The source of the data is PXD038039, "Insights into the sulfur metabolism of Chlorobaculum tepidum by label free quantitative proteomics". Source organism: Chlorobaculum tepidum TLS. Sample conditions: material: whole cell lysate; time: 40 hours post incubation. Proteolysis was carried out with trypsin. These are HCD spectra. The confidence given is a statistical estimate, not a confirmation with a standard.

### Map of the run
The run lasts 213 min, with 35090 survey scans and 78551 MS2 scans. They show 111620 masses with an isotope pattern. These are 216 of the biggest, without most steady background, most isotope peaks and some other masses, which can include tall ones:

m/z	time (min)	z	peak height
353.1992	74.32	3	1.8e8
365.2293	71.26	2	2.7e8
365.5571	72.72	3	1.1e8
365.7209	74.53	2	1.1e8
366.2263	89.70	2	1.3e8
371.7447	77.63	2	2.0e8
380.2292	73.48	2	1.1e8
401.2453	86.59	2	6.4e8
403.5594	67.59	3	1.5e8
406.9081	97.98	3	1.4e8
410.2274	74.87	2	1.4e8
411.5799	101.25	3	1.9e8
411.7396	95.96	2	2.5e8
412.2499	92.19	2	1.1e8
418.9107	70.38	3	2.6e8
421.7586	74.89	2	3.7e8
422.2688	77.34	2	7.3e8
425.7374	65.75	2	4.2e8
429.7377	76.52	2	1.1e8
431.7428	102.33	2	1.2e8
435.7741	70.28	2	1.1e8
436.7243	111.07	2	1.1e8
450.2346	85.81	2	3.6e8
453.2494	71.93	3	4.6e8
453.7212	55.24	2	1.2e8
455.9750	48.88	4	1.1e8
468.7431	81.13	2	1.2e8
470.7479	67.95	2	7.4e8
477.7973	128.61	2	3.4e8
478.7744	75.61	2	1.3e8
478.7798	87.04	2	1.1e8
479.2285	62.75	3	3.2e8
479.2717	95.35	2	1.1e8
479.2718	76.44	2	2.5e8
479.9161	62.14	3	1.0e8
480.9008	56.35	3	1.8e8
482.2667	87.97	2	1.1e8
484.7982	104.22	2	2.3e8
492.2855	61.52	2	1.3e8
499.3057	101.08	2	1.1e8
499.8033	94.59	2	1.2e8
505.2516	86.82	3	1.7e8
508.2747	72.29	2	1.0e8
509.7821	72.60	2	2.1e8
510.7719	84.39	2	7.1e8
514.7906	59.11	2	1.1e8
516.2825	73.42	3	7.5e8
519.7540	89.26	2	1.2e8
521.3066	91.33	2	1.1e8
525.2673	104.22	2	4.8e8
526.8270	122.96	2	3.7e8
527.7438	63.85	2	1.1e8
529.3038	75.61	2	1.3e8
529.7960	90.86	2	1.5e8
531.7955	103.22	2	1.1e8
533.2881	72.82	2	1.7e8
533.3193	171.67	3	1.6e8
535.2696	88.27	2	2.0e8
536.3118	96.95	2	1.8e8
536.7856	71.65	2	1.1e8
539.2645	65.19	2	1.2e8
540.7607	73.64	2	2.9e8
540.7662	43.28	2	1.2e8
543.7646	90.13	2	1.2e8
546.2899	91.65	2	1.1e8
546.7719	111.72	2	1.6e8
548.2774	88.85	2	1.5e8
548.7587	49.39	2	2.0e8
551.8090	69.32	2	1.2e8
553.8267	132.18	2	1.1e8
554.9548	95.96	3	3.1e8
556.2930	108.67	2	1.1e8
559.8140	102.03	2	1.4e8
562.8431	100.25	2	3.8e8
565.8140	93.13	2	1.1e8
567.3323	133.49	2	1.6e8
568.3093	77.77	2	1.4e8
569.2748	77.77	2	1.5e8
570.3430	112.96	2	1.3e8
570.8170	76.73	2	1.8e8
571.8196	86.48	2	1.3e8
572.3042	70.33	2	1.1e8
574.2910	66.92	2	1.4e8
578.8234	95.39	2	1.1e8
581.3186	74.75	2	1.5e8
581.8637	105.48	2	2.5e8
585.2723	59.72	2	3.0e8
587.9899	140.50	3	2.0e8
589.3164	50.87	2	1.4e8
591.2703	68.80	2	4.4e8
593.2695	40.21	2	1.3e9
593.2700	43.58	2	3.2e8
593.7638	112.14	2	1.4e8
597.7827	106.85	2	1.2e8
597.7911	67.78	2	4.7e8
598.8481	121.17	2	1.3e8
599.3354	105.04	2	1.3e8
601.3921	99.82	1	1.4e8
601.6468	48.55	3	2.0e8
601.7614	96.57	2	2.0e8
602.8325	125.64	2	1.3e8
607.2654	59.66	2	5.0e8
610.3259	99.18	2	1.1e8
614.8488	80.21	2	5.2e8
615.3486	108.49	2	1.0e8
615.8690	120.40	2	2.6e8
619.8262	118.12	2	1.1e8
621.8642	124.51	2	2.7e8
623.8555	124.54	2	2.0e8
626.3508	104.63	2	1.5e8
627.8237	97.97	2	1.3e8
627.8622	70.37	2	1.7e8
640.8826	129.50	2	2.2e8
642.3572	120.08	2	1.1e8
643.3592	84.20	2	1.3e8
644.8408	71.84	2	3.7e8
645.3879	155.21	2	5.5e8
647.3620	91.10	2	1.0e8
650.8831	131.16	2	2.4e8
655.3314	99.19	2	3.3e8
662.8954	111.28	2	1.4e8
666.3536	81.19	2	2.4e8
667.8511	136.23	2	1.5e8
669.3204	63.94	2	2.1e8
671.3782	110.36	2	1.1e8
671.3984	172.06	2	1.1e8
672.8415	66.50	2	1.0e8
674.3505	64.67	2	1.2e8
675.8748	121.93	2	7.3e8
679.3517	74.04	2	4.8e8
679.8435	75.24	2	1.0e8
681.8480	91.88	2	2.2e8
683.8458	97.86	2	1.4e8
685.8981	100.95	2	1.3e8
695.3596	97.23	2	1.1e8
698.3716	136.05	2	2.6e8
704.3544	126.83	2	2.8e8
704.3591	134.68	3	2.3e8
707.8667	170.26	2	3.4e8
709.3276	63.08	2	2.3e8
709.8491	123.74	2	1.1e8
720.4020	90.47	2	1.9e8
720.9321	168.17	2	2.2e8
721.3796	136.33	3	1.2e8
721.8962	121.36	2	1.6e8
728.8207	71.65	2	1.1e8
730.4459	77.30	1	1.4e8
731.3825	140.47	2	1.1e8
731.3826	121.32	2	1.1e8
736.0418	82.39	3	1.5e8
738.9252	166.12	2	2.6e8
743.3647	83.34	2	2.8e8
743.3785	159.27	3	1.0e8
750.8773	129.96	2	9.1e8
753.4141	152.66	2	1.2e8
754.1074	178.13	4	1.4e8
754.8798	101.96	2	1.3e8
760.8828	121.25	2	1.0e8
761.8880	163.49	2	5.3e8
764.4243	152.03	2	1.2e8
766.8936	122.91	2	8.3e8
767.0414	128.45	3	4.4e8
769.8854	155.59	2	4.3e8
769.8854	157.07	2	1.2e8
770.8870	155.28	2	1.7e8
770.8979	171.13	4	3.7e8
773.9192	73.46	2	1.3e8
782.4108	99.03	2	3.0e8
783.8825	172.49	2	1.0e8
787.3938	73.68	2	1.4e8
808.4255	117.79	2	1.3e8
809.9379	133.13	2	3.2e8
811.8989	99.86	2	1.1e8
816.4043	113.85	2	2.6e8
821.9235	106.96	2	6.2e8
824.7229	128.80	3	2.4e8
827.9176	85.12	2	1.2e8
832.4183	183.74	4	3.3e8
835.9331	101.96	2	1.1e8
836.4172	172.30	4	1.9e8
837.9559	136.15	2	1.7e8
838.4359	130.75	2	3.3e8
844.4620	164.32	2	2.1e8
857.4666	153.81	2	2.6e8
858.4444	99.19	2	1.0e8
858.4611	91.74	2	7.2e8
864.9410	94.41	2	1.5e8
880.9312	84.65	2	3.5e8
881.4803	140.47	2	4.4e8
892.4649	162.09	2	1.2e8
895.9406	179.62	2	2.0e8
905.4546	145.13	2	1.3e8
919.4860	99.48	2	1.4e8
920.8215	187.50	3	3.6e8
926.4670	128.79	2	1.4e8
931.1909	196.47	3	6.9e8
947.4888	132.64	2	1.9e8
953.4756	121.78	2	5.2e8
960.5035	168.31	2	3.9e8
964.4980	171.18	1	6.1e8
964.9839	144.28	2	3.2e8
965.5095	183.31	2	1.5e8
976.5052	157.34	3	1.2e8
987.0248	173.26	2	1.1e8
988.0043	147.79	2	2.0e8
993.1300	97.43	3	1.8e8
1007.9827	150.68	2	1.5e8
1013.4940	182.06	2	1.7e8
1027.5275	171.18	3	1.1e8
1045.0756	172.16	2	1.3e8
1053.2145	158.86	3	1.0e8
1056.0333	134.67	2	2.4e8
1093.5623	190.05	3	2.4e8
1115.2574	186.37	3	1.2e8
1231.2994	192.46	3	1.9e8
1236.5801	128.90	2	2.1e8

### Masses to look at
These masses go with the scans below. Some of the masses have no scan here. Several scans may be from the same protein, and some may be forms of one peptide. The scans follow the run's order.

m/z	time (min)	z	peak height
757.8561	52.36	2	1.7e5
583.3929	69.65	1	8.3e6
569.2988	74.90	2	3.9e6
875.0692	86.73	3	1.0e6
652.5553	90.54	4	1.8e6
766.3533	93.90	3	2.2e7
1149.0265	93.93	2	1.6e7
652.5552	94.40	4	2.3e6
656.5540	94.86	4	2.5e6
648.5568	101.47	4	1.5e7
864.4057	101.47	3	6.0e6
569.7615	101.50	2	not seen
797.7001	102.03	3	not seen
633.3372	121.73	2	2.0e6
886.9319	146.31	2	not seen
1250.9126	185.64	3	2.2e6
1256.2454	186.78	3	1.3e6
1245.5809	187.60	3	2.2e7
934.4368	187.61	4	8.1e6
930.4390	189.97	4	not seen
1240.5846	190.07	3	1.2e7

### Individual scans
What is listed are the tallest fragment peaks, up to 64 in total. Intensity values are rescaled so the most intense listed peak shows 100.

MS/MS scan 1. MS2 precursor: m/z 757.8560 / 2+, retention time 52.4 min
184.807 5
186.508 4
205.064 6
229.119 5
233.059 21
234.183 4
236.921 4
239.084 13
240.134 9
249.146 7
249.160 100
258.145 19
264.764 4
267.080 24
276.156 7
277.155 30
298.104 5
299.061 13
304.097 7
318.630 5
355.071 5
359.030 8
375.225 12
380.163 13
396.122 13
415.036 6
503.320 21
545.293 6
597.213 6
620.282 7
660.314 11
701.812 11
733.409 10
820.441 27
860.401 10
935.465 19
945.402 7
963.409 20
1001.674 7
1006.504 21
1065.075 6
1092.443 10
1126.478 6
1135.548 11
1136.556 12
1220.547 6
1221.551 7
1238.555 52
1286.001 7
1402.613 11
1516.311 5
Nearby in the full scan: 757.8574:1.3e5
Fragment ions: no ion series assigned
Likeliest peptide: none found

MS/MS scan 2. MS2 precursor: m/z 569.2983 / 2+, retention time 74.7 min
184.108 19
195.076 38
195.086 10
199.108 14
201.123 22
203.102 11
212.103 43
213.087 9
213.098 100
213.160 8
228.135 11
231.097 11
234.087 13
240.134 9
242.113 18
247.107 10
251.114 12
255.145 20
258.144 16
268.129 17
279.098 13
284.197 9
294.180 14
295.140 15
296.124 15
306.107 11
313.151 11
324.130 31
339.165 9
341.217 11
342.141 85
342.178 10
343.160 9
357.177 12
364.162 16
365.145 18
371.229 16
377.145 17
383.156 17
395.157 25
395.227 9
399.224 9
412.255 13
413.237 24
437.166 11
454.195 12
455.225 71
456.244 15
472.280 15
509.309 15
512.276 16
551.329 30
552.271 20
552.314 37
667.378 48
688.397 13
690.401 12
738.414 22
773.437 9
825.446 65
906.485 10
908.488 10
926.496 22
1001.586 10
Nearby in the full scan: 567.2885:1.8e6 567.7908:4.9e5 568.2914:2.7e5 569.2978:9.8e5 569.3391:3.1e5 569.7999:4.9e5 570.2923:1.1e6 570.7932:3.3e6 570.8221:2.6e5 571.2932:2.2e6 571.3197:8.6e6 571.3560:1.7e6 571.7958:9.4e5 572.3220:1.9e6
Fragment ions: 213.098 y2 +GH | 342.141 y3 +E | 455.225 y4 +I | 667.378 y6 +VI | 738.414 y7 +A | 825.446 y8 +S | 926.496 y9 +T | 512.276 y10++ +P | 212.103 b2 +NP | 313.151 b3 +T | 195.086 y2-H2O | 324.130 y3-H2O | 195.076 b2-NH3 | 295.140 b3-H2O | 296.124 b3-NH3 | 383.156 b4-NH3 | 454.195 b5-NH3 | 184.108 a2 | 199.108 int PT | 213.160 int VI | 240.134 int SAV-H2O | 258.144 int SAV | 284.197 int AVI | 357.177 int PTSA | 371.229 int SAVI | 413.237 int IIEG | 456.244 int PTSAV
Likeliest peptide: NPTSAVIIEGH
Certainty: secure, 99%
Source protein: Peptidoglycan-associated lipoprotein (pal, Q8KEP8)

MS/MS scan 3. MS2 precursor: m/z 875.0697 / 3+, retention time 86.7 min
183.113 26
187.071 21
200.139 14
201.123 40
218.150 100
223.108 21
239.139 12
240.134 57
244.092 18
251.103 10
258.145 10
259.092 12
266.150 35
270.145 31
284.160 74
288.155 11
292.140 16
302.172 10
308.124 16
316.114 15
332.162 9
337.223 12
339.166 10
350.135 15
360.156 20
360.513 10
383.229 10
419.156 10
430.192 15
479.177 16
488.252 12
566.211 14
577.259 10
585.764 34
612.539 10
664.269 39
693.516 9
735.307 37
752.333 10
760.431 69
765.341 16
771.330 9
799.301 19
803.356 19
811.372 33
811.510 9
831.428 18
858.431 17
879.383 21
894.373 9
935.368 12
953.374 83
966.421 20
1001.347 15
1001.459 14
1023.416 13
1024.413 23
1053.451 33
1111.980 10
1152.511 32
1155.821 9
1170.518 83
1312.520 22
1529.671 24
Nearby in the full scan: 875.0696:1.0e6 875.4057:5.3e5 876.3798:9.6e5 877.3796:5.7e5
Fragment ions: 218.150 y2 +AK | 765.341 y6 | 879.383 y7 +N | 1170.518 y10 +PGH | 585.764 y10++ | 1529.671 y13 +PFD | 1111.980 y19++ | 201.123 b2 +LS | 302.172 b3 +T | 200.139 y2-H2O | 1152.511 y10-H2O | 183.113 b2-H2O | 284.160 b3-H2O | 383.229 b4-H2O | 270.145 int STV-H2O | 288.155 int STV | 292.140 int PGH | 308.124 int SYG | 316.114 int GEE | 350.135 int YGE | 360.156 int PFD | 419.156 int EAW[+31.9898] | 479.177 int YGEE | 488.252 int KPFD | 664.269 int PGHNEE
Likeliest peptide: LSTVSYGEEKPFDPGHNEEAW[+31.9898]AK
Certainty: outside chance, 35%
Source protein: Peptidoglycan-associated lipoprotein (pal, Q8KEP8), if the peptide is right

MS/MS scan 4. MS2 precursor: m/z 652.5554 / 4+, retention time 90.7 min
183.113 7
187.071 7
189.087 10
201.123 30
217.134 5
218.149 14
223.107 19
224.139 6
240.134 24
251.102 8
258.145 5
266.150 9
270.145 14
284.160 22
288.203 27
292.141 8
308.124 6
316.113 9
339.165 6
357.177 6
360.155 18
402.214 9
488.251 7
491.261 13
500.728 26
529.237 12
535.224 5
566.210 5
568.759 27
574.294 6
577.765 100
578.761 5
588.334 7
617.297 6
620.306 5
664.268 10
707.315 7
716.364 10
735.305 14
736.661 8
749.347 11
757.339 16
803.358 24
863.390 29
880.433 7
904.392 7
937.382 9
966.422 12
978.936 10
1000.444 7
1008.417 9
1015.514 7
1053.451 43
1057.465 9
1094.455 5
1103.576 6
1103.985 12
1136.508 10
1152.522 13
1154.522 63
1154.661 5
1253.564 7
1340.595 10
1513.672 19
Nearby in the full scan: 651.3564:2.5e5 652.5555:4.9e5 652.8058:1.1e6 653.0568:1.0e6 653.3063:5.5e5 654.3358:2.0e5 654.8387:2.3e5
Fragment ions: 218.149 y2 +AK | 491.261 y4 +AW[+15.9949] | 620.306 y5 +E | 749.347 y6 +E | 863.390 y7 +N | 1000.444 y8 +H | 500.728 y8++ | 1057.465 y9 +G | 529.237 y9++ | 1154.522 y10 +P | 577.765 y10++ | 1513.672 y13 +PFD | 757.339 y13++ | 978.936 y17++ | 707.315 y18+++ +Y | 1103.985 y19++ +S | 201.123 b2 +LS | 402.214 y3-H2O | 1136.508 y10-H2O | 568.759 y10-H2O++ | 183.113 b2-H2O | 284.160 b3-H2O | 187.071 int GE | 189.087 int ST | 223.107 int SY-CO | 240.134 int EK-H2O | 251.102 int SY | 258.145 int EK | 292.141 int PGH | 308.124 int SYG | 316.113 int GEE | 360.155 int PFD | 488.251 int KPFD | 535.224 int PGHNE | 664.268 int PGHNEE
Likeliest peptide: LSTVSYGEEKPFDPGHNEEAW[+15.9949]AK
Certainty: favoured, 75%
Source protein: Peptidoglycan-associated lipoprotein (pal, Q8KEP8), if the peptide is right

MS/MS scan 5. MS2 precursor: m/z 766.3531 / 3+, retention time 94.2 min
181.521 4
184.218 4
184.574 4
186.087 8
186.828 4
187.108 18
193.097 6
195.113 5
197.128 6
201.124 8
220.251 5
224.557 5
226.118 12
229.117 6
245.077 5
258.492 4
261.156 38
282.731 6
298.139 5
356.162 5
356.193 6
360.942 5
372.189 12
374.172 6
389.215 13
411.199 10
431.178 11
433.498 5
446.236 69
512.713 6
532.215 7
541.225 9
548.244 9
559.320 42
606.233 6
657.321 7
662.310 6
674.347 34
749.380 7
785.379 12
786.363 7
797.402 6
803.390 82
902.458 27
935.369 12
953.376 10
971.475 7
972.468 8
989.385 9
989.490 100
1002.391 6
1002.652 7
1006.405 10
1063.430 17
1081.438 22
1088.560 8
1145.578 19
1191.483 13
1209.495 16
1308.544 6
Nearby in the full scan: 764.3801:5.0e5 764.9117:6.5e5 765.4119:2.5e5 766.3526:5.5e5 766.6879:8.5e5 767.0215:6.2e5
Fragment ions: 261.156 y3 +GGK | 389.215 y4 +Q | 195.113 y4++ | 446.236 y5 +G | 559.320 y6 +I | 674.347 y7 +D | 803.390 y8 +E | 902.458 y9 +V | 989.490 y10 +S | 1088.560 y11 +V | 1145.578 y12 +G | 953.376 b12 | 1081.438 b14 +AG | 1209.495 b16 +AG | 187.108 y2-NH3 | 372.189 y4-NH3 | 657.321 y7-NH3 | 785.379 y8-H2O | 786.363 y8-NH3 | 971.475 y10-H2O | 972.468 y10-NH3 | 606.233 b7-H2O | 935.369 b12-H2O | 1006.405 b13-H2O | 1063.430 b14-H2O | 1191.483 b16-H2O | 186.087 int GQ | 201.124 int VE-CO | 229.117 int VE | 245.077 int ED | 356.193 int IGQG | 431.178 int SVED
Likeliest peptide: AGYGSGMGGGTGAGAGVSVEDIGQGGK
Certainty: probable, 90%
Source protein: Peptidoglycan-associated lipoprotein (pal, Q8KEP8)

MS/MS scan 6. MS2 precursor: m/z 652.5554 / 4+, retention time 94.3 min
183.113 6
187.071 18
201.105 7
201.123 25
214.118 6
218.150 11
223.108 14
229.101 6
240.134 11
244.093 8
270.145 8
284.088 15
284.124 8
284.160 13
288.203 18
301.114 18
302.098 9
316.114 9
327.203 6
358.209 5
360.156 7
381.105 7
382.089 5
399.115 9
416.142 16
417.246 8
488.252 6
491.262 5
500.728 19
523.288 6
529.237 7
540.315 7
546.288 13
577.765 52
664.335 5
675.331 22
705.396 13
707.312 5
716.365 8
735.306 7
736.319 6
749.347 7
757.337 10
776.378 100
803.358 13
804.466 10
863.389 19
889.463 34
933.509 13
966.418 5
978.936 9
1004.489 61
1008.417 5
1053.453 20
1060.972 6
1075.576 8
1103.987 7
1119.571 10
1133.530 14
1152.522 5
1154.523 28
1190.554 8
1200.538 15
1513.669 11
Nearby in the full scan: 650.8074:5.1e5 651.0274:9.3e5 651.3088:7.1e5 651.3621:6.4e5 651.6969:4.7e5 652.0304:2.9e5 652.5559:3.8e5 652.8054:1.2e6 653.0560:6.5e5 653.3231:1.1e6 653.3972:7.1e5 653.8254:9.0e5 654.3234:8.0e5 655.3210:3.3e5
Fragment ions: 218.150 y2 +AK | 491.262 y4 +AW[+15.9949] | 749.347 y6 +EE | 863.389 y7 +N | 500.728 y8++ +H | 529.237 y9++ +G | 1154.523 y10 +P | 577.765 y10++ | 1513.669 y13 +PFD | 757.337 y13++ | 978.936 y17++ | 707.312 y18+++ +Y | 1103.987 y19++ +S | 201.123 b2 +LS | 183.113 b2-H2O | 284.160 b3-H2O | 316.114 int GEE | 360.156 int PFD | 488.252 int KPFD
Likeliest peptide: LSTVSYGEEKPFDPGHNEEAW[+15.9949]AK
Certainty: favoured, 75%
Source protein: Peptidoglycan-associated lipoprotein (pal, Q8KEP8), if the peptide is right

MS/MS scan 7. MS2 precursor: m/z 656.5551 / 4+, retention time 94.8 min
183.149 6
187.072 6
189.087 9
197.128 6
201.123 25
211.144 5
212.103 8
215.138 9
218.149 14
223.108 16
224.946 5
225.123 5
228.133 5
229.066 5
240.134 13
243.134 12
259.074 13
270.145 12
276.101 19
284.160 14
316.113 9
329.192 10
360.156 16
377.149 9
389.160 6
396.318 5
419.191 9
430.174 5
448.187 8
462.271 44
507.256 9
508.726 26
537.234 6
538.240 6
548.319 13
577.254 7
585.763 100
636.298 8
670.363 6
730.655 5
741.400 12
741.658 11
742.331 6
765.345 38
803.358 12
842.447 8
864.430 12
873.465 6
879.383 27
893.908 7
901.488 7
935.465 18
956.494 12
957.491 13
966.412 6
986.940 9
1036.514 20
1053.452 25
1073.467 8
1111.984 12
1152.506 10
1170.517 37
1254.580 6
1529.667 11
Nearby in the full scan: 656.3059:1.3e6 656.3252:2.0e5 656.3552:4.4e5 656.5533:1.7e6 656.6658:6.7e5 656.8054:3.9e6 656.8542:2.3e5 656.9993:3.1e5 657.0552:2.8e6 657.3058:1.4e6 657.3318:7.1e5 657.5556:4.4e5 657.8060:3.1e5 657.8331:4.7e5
Fragment ions: 218.149 y2 +AK | 507.256 y4 +AW[+31.9898] | 636.298 y5 +E | 765.345 y6 +E | 879.383 y7 +N | 508.726 y8++ +H | 1073.467 y9 +G | 537.234 y9++ | 1170.517 y10 +P | 585.763 y10++ | 1529.667 y13 +PFD | 893.908 y15++ +EK | 986.940 y17++ +GE | 1111.984 y19++ +SY | 741.658 y19+++ | 201.123 b2 +LS | 419.191 y3-NH3 | 1152.506 y10-H2O | 577.254 y10-NH3++ | 284.160 b3-H2O | 187.072 int GE | 189.087 int ST | 316.113 int GEE | 360.156 int PFD
Likeliest peptide: LSTVSYGEEKPFDPGHNEEAW[+31.9898]AK
Certainty: probable, 90%
Source protein: Peptidoglycan-associated lipoprotein (pal, Q8KEP8)

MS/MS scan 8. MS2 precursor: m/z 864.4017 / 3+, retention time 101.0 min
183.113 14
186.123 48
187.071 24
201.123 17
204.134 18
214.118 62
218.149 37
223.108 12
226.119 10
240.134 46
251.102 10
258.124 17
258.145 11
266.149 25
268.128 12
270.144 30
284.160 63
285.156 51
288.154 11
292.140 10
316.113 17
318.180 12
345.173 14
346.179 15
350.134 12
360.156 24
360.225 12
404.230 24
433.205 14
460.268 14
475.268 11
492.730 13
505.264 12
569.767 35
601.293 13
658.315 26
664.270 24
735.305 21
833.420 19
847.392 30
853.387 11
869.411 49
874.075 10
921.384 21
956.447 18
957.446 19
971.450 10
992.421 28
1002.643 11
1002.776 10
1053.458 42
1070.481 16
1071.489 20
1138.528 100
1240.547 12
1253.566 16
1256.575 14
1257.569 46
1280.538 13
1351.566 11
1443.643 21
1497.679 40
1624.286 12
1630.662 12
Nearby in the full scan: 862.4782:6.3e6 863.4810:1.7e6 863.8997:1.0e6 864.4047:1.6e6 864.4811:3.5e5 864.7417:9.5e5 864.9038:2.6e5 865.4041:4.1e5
Relative to scan 7, this peptide measures about 32.01 Da lighter. Recurring here: scan 7's b2 and y2. Moved by the same mass, divided by the ion's charge: that scan's y7 to 847.392, y8++ to 492.730, y10 to 1138.528, y10++ to 569.767, y13 to 1497.679.
Fragment ions: 218.149 y2 +AK | 404.230 y3 +W | 475.268 y4 +A | 847.392 y7 +NEE | 492.730 y8++ +H | 1138.528 y10 +PG | 569.767 y10++ | 1253.566 y11 +D | 1497.679 y13 +PF | 201.123 b2 +LS | 183.113 b2-H2O | 284.160 b3-H2O | 270.144 int STV-H2O | 288.154 int STV | 292.140 int PGH | 316.113 int GEE | 350.134 int YGE | 360.156 int PFD | 664.270 int PGHNEE
Likeliest peptide: LSTVSYGEEKPFDPGHNEEAWAK
Certainty: probable, 90%
Source protein: Peptidoglycan-associated lipoprotein (pal, Q8KEP8)
Likely co-fragmented peptide: NVAWWNSPNGPANDGK, charge 2, m/z 863.90; its peaks: 204.134 y2 | 214.118 b2 | 285.156 b3 | 433.205 y4 | 601.293 y6 | 658.315 y7 | 869.411 y9 | 956.447 y10 | 1070.481 y11

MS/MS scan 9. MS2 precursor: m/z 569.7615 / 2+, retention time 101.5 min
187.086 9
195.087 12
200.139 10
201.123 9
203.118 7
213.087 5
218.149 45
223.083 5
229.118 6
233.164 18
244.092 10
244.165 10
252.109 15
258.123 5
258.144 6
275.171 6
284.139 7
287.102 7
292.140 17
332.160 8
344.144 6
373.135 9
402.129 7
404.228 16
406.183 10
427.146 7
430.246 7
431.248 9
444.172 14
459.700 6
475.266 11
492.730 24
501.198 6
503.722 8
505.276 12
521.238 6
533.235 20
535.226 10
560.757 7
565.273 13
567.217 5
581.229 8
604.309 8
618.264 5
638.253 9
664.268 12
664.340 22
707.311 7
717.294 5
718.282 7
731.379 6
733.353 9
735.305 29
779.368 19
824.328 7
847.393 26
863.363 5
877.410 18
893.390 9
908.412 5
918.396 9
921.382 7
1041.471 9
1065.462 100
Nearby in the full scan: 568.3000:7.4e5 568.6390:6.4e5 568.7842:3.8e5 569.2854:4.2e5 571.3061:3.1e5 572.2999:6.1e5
Compared with scan 8, the neutral mass is about 1452.67 Da lighter. The peaks in common include scan 8's y2, y3, y4, y7 and y8++.
Fragment ions: 218.149 y2 +AK | 404.228 y3 +W | 475.266 y4 +A | 604.309 y5 +E | 733.353 y6 +E | 847.393 y7 +N | 492.730 y8++ +H | 1041.471 y9 +G | 521.238 y9++ | 292.140 b3 +PGH | 406.183 b4 +N | 535.226 b5 +E | 664.268 b6 +E | 735.305 b7 +A | 921.382 b8 +W | 200.139 y2-H2O | 201.123 y2-NH3 | 717.294 b7-H2O | 718.282 b7-NH3 | 707.311 a7 | 893.390 a8 | 560.757 precursor-H2O++ | 373.135 int NEE | 444.172 int NEEA
Likeliest peptide: PGHNEEAWAK
Certainty: probable, 90%
Source protein: Peptidoglycan-associated lipoprotein (pal, Q8KEP8)

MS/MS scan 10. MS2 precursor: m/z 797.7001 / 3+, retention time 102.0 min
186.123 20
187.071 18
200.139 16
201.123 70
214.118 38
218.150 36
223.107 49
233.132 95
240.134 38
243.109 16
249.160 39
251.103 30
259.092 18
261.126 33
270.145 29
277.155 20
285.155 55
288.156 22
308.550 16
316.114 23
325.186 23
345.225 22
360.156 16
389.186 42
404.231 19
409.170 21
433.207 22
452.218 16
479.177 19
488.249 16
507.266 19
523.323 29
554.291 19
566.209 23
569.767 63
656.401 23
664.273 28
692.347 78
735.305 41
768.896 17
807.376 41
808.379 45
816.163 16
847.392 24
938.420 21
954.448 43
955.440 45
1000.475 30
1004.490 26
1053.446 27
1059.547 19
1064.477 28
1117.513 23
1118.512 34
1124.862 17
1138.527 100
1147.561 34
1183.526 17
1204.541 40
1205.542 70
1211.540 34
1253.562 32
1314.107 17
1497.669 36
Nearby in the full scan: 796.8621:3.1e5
Relative to scan 8, this peptide measures about 200.10 Da lighter. Shared peaks include that scan's y2, y3, y7 and y13.
Fragment ions: 218.150 y2 +AK | 404.231 y3 +W | 847.392 y7 | 1497.669 y13 | 201.123 b2 +TV | 288.156 b3 +S | 1138.527 b10 | 569.767 b10++ | 1253.562 b11 +D | 200.139 y2-H2O | 270.145 b3-H2O | 433.207 b4-H2O | 316.114 int GEE | 360.156 int PFD | 479.177 int YGEE | 488.249 int KPFD
Likeliest peptide: TVSYGEEKPFDPGHNEEAWAK
Certainty: probable, 90%
Source protein: Peptidoglycan-associated lipoprotein (pal, Q8KEP8)

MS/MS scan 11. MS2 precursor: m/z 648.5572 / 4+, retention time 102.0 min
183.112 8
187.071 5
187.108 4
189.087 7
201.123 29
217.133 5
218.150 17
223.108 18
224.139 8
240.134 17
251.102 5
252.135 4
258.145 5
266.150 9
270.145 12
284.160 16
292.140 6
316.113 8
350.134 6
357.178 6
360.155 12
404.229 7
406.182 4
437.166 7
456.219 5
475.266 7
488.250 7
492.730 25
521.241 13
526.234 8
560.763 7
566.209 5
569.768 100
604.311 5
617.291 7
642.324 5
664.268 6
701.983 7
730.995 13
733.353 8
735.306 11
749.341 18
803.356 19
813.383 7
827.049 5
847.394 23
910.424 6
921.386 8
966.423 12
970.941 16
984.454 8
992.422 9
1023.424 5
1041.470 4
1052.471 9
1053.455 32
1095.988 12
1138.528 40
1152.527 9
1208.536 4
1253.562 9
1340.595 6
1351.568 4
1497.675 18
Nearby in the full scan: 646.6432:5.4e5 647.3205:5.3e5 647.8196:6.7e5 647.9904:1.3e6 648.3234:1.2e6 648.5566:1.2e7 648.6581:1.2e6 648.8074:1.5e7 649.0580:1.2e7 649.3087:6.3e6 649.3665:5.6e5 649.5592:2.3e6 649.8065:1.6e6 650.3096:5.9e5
The same neutral mass as scan 8, in a different charge state. Recurring here: that scan's y3, y4, y7, y8++, y10, y10++, y11 and y13.
Fragment ions: 218.150 y2 +AK | 404.229 y3 +W | 475.266 y4 +A | 604.311 y5 +E | 733.353 y6 +E | 847.394 y7 +N | 984.454 y8 +H | 492.730 y8++ | 1041.470 y9 +G | 521.241 y9++ | 1138.528 y10 +P | 569.768 y10++ | 1253.562 y11 +D | 1497.675 y13 +PF | 749.341 y13++ | 813.383 y14++ +K | 970.941 y17++ +GEE | 1052.471 y18++ +Y | 701.983 y18+++ | 1095.988 y19++ +S | 730.995 y19+++ | 201.123 b2 +LS | 560.763 y10-H2O++ | 183.112 b2-H2O | 284.160 b3-H2O | 187.071 int GE | 187.108 int VS | 189.087 int ST | 223.108 int SY-CO | 240.134 int EK-H2O | 251.102 int SY | 258.145 int EK | 292.140 int PGH | 316.113 int GEE | 350.134 int YGE | 360.155 int PFD | 406.182 int PGHN | 437.166 int SYGE | 488.250 int KPFD | 664.268 int PGHNEE
Likeliest peptide: LSTVSYGEEKPFDPGHNEEAWAK
Certainty: secure, 99%
Source protein: Peptidoglycan-associated lipoprotein (pal, Q8KEP8)

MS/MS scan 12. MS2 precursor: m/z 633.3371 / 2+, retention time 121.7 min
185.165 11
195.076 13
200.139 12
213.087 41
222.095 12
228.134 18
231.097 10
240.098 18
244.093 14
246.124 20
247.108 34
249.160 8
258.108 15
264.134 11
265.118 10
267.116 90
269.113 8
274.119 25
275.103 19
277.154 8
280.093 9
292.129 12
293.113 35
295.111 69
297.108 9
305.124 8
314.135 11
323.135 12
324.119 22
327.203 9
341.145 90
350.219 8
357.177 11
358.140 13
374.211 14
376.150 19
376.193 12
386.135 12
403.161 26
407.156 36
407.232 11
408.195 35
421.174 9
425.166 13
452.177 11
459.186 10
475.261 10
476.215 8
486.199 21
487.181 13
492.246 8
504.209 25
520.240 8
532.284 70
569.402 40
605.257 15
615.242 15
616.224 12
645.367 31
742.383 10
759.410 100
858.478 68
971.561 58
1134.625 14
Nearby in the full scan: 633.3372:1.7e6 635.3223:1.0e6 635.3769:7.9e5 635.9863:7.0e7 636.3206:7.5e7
Fragment ions: 376.193 y4 | 475.261 y5 +V | 532.284 y6 +G | 645.367 y7 +L | 759.410 y8 +N | 858.478 y9 +V | 971.561 y10 +L | 1134.625 y11 +Y | 295.111 b2 +MY | 408.195 b3 +L | 742.383 y8-NH3 | 267.116 a2 | 327.203 int LVN
Likeliest peptide: MYLVNLGVSGGR
Certainty: secure, 99%
Source protein: Peptidoglycan-associated lipoprotein (pal, Q8KEP8)

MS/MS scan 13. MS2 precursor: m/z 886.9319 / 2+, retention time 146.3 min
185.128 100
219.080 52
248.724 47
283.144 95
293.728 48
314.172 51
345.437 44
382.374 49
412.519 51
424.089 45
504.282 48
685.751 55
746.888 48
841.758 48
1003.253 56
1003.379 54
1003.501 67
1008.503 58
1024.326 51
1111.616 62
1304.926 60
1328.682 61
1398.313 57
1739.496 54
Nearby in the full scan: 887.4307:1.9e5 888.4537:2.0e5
Fragment ions: no ion series assigned
Likeliest peptide: unidentified

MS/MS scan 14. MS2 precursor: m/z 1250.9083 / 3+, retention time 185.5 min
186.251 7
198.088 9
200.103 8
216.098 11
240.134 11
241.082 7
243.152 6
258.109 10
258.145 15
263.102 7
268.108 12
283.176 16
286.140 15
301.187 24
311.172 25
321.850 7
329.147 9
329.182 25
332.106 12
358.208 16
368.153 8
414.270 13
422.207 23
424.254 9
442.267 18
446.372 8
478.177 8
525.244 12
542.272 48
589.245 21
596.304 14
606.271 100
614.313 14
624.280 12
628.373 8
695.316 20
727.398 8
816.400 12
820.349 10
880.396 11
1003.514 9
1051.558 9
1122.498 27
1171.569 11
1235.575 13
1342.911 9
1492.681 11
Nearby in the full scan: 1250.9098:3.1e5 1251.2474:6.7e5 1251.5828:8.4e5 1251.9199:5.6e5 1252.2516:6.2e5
Fragment ions: 422.207 y3 +M[+15.9949]QK | 624.280 y4 +W[+15.9949] | 695.316 y5 +A | 880.396 y7 +NA | 1122.498 y9 +NQ | 1235.575 y10 +L | 1492.681 y12 +EQ | 216.098 b3 +AGS | 329.182 b4 +I | 442.267 b5 +I | 614.313 b7 +GD | 727.398 b8 +I | 258.145 y2-NH3 | 358.208 y3-CH4SO | 606.271 y4-H2O | 816.400 y7-CH4SO | 198.088 b3-H2O | 311.172 b4-H2O | 424.254 b5-H2O | 596.304 b7-H2O | 1003.514 b10-H2O | 301.187 a4 | 414.270 a5 | 286.140 int IGD | 329.147 int EAQ | 478.177 int W[+15.9949]M[+15.9949]Q
Likeliest peptide: AGSIIGDIFFDFDSSALSSEAQEQLNQNAAW[+15.9949]M[+15.9949]QK
Certainty: uncertain, 40%
Source protein: Peptidoglycan-associated lipoprotein (pal, Q8KEP8), if the peptide is right

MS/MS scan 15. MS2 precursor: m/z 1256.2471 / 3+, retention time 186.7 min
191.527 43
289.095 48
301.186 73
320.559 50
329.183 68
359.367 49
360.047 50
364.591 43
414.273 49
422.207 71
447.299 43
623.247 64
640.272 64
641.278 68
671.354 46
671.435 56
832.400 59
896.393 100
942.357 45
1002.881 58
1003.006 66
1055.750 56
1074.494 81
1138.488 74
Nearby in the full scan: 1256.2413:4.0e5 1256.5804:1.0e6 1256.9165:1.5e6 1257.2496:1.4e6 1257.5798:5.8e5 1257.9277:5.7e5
Fragment ions: 422.207 y3 +M[+15.9949]QK | 640.272 y4 +W[+31.9898] | 896.393 y7 +NAA | 1138.488 y9 +NQ | 329.183 b4 | 623.247 y4-NH3 | 832.400 y7-CH4SO | 1074.494 y9-CH4SO | 301.186 a4
Likeliest peptide: AGSIIGDIFFDFDSSALSSEAQEQLNQNAAW[+31.9898]M[+15.9949]QK
Certainty: uncertain, 40%
Source protein: Peptidoglycan-associated lipoprotein (pal, Q8KEP8), if the peptide is right

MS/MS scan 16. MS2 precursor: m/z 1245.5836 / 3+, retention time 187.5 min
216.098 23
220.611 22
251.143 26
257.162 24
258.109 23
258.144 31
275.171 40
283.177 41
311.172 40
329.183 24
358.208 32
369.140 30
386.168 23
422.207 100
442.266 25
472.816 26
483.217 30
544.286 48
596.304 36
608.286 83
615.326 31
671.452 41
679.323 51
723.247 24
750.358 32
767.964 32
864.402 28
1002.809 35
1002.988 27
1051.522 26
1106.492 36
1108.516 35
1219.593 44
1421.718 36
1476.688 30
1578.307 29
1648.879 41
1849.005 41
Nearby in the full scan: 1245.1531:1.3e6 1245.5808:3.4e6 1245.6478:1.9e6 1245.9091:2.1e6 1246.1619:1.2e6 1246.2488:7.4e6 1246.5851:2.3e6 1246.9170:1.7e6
Fragment ions: 275.171 y2 +QK | 422.207 y3 +M[+15.9949] | 608.286 y4 +W | 679.323 y5 +A | 750.358 y6 +A | 864.402 y7 +N | 1219.593 y10 +LNQ | 1476.688 y12 +EQ | 216.098 b3 +AGS | 329.183 b4 +I | 442.266 b5 +I | 257.162 y2-H2O | 258.144 y2-NH3 | 358.208 y3-CH4SO | 544.286 y4-CH4SO | 615.326 y5-CH4SO | 311.172 b4-H2O | 596.304 b7-H2O | 258.109 int QE | 386.168 int QEQ
Likeliest peptide: AGSIIGDIFFDFDSSALSSEAQEQLNQNAAWM[+15.9949]QK
Certainty: probable, 90%
Source protein: Peptidoglycan-associated lipoprotein (pal, Q8KEP8)

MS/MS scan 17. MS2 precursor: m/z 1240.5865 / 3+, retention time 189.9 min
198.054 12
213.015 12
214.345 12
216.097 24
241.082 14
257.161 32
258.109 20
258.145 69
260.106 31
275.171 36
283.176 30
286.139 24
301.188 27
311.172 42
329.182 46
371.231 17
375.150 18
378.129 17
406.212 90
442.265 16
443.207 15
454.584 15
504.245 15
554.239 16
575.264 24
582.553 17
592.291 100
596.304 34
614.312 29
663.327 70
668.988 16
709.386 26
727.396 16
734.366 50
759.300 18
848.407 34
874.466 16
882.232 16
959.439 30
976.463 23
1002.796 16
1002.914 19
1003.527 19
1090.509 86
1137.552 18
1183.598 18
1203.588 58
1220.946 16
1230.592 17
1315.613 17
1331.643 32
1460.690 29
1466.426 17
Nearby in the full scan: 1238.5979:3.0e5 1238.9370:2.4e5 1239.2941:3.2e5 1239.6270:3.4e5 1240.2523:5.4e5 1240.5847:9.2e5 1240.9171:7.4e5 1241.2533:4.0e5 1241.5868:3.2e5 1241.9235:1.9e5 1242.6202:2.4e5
Fragment ions: 275.171 y2 +QK | 406.212 y3 +M | 592.291 y4 +W | 663.327 y5 +A | 734.366 y6 +A | 848.407 y7 +N | 976.463 y8 +Q | 1090.509 y9 +N | 1203.588 y10 +L | 1331.643 y11 +Q | 1460.690 y12 +E | 216.097 b3 +AGS | 329.182 b4 +I | 442.265 b5 +I | 614.312 b7 +GD | 727.396 b8 +I | 874.466 b9 +F | 257.161 y2-H2O | 258.145 y2-NH3 | 575.264 y4-NH3 | 959.439 y8-NH3 | 311.172 b4-H2O | 596.304 b7-H2O | 709.386 b8-H2O | 1003.527 b10-H2O | 301.188 a4 | 258.109 int QE | 260.106 int MQ | 286.139 int IGD | 371.231 int GSII | 375.150 int SSEA | 378.129 int DFD
Likeliest peptide: AGSIIGDIFFDFDSSALSSEAQEQLNQNAAWMQK selected as M+1
Certainty: secure, 98%
Source protein: Peptidoglycan-associated lipoprotein (pal, Q8KEP8)

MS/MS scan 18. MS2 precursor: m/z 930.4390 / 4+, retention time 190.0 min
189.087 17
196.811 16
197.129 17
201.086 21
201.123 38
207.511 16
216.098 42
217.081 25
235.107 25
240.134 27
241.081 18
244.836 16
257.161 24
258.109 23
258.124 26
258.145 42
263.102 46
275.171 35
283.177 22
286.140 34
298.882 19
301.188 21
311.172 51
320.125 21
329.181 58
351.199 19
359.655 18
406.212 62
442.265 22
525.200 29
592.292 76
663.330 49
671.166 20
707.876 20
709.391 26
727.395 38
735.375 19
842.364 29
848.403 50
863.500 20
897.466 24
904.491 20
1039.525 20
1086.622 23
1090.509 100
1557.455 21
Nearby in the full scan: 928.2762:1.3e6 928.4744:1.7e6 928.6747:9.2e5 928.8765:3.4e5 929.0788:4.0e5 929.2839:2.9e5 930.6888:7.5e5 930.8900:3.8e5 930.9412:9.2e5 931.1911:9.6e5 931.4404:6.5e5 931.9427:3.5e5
Compared with scan 16, this peptide measures about 16.00 Da lighter. Shared peaks include that scan's b3, b4, b5 and y2. Shifted by that mass: that scan's y3 to 406.212, y4 to 592.292, y5 to 663.330, y7 to 848.403.
Fragment ions: 275.171 y2 +QK | 406.212 y3 +M | 592.292 y4 +W | 663.330 y5 +A | 848.403 y7 +NA | 1090.509 y9 +NQ | 216.098 b3 +AGS | 329.181 b4 +I | 442.265 b5 +I | 727.395 b8 +GDI | 257.161 y2-H2O | 258.145 y2-NH3 | 311.172 b4-H2O | 709.391 b8-H2O | 301.188 a4 | 189.087 int SE-CO | 201.086 int EA | 201.123 int SI | 217.081 int SE | 235.107 int FD-CO | 258.109 int QE | 258.124 int AW | 263.102 int FD | 286.140 int IGD | 525.200 int FDFD
Likeliest peptide: AGSIIGDIFFDFDSSALSSEAQEQLNQNAAWMQK
Certainty: probable, 90%
Source protein: Peptidoglycan-associated lipoprotein (pal, Q8KEP8)

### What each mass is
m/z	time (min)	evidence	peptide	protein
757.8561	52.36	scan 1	unknown	-
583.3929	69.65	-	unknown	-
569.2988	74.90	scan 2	NPTSAVIIEGH	pal
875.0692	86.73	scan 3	LSTVSYGEEKPFDPGHNEEAW[+31.9898]AK (only a guess)	pal, if the peptide is right
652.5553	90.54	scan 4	LSTVSYGEEKPFDPGHNEEAW[+15.9949]AK (uncertain)	pal, if the peptide is right
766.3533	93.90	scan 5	AGYGSGMGGGTGAGAGVSVEDIGQGGK	pal
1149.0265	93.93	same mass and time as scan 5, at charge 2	AGYGSGMGGGTGAGAGVSVEDIGQGGK	pal
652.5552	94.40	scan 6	LSTVSYGEEKPFDPGHNEEAW[+15.9949]AK (uncertain)	pal, if the peptide is right
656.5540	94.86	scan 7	LSTVSYGEEKPFDPGHNEEAW[+31.9898]AK	pal
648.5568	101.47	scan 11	LSTVSYGEEKPFDPGHNEEAWAK	pal
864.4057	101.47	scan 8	LSTVSYGEEKPFDPGHNEEAWAK	pal
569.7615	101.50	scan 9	PGHNEEAWAK	pal
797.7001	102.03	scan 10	TVSYGEEKPFDPGHNEEAWAK	pal
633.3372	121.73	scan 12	MYLVNLGVSGGR	pal
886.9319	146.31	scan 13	unknown	-
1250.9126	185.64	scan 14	AGSIIGDIFFDFDSSALSSEAQEQLNQNAAW[+15.9949]M[+15.9949]QK (only a guess)	pal, if the peptide is right
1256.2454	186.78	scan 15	AGSIIGDIFFDFDSSALSSEAQEQLNQNAAW[+31.9898]M[+15.9949]QK (only a guess)	pal, if the peptide is right
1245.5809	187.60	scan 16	AGSIIGDIFFDFDSSALSSEAQEQLNQNAAWM[+15.9949]QK	pal
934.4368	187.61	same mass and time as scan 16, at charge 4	AGSIIGDIFFDFDSSALSSEAQEQLNQNAAWM[+15.9949]QK	pal
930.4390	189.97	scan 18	AGSIIGDIFFDFDSSALSSEAQEQLNQNAAWMQK	pal
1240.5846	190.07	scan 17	AGSIIGDIFFDFDSSALSSEAQEQLNQNAAWMQK selected as M+1	pal

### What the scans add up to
- Scans 2, 5, 7, 8, 9, 10, 11, 12, 16, 17 and 18: 7 peptides of Peptidoglycan-associated lipoprotein (pal, Q8KEP8). These scans cover residues 33-104 and 127-161 of its 170 residues. Scans 3, 4, 6, 14 and 15 may belong here too.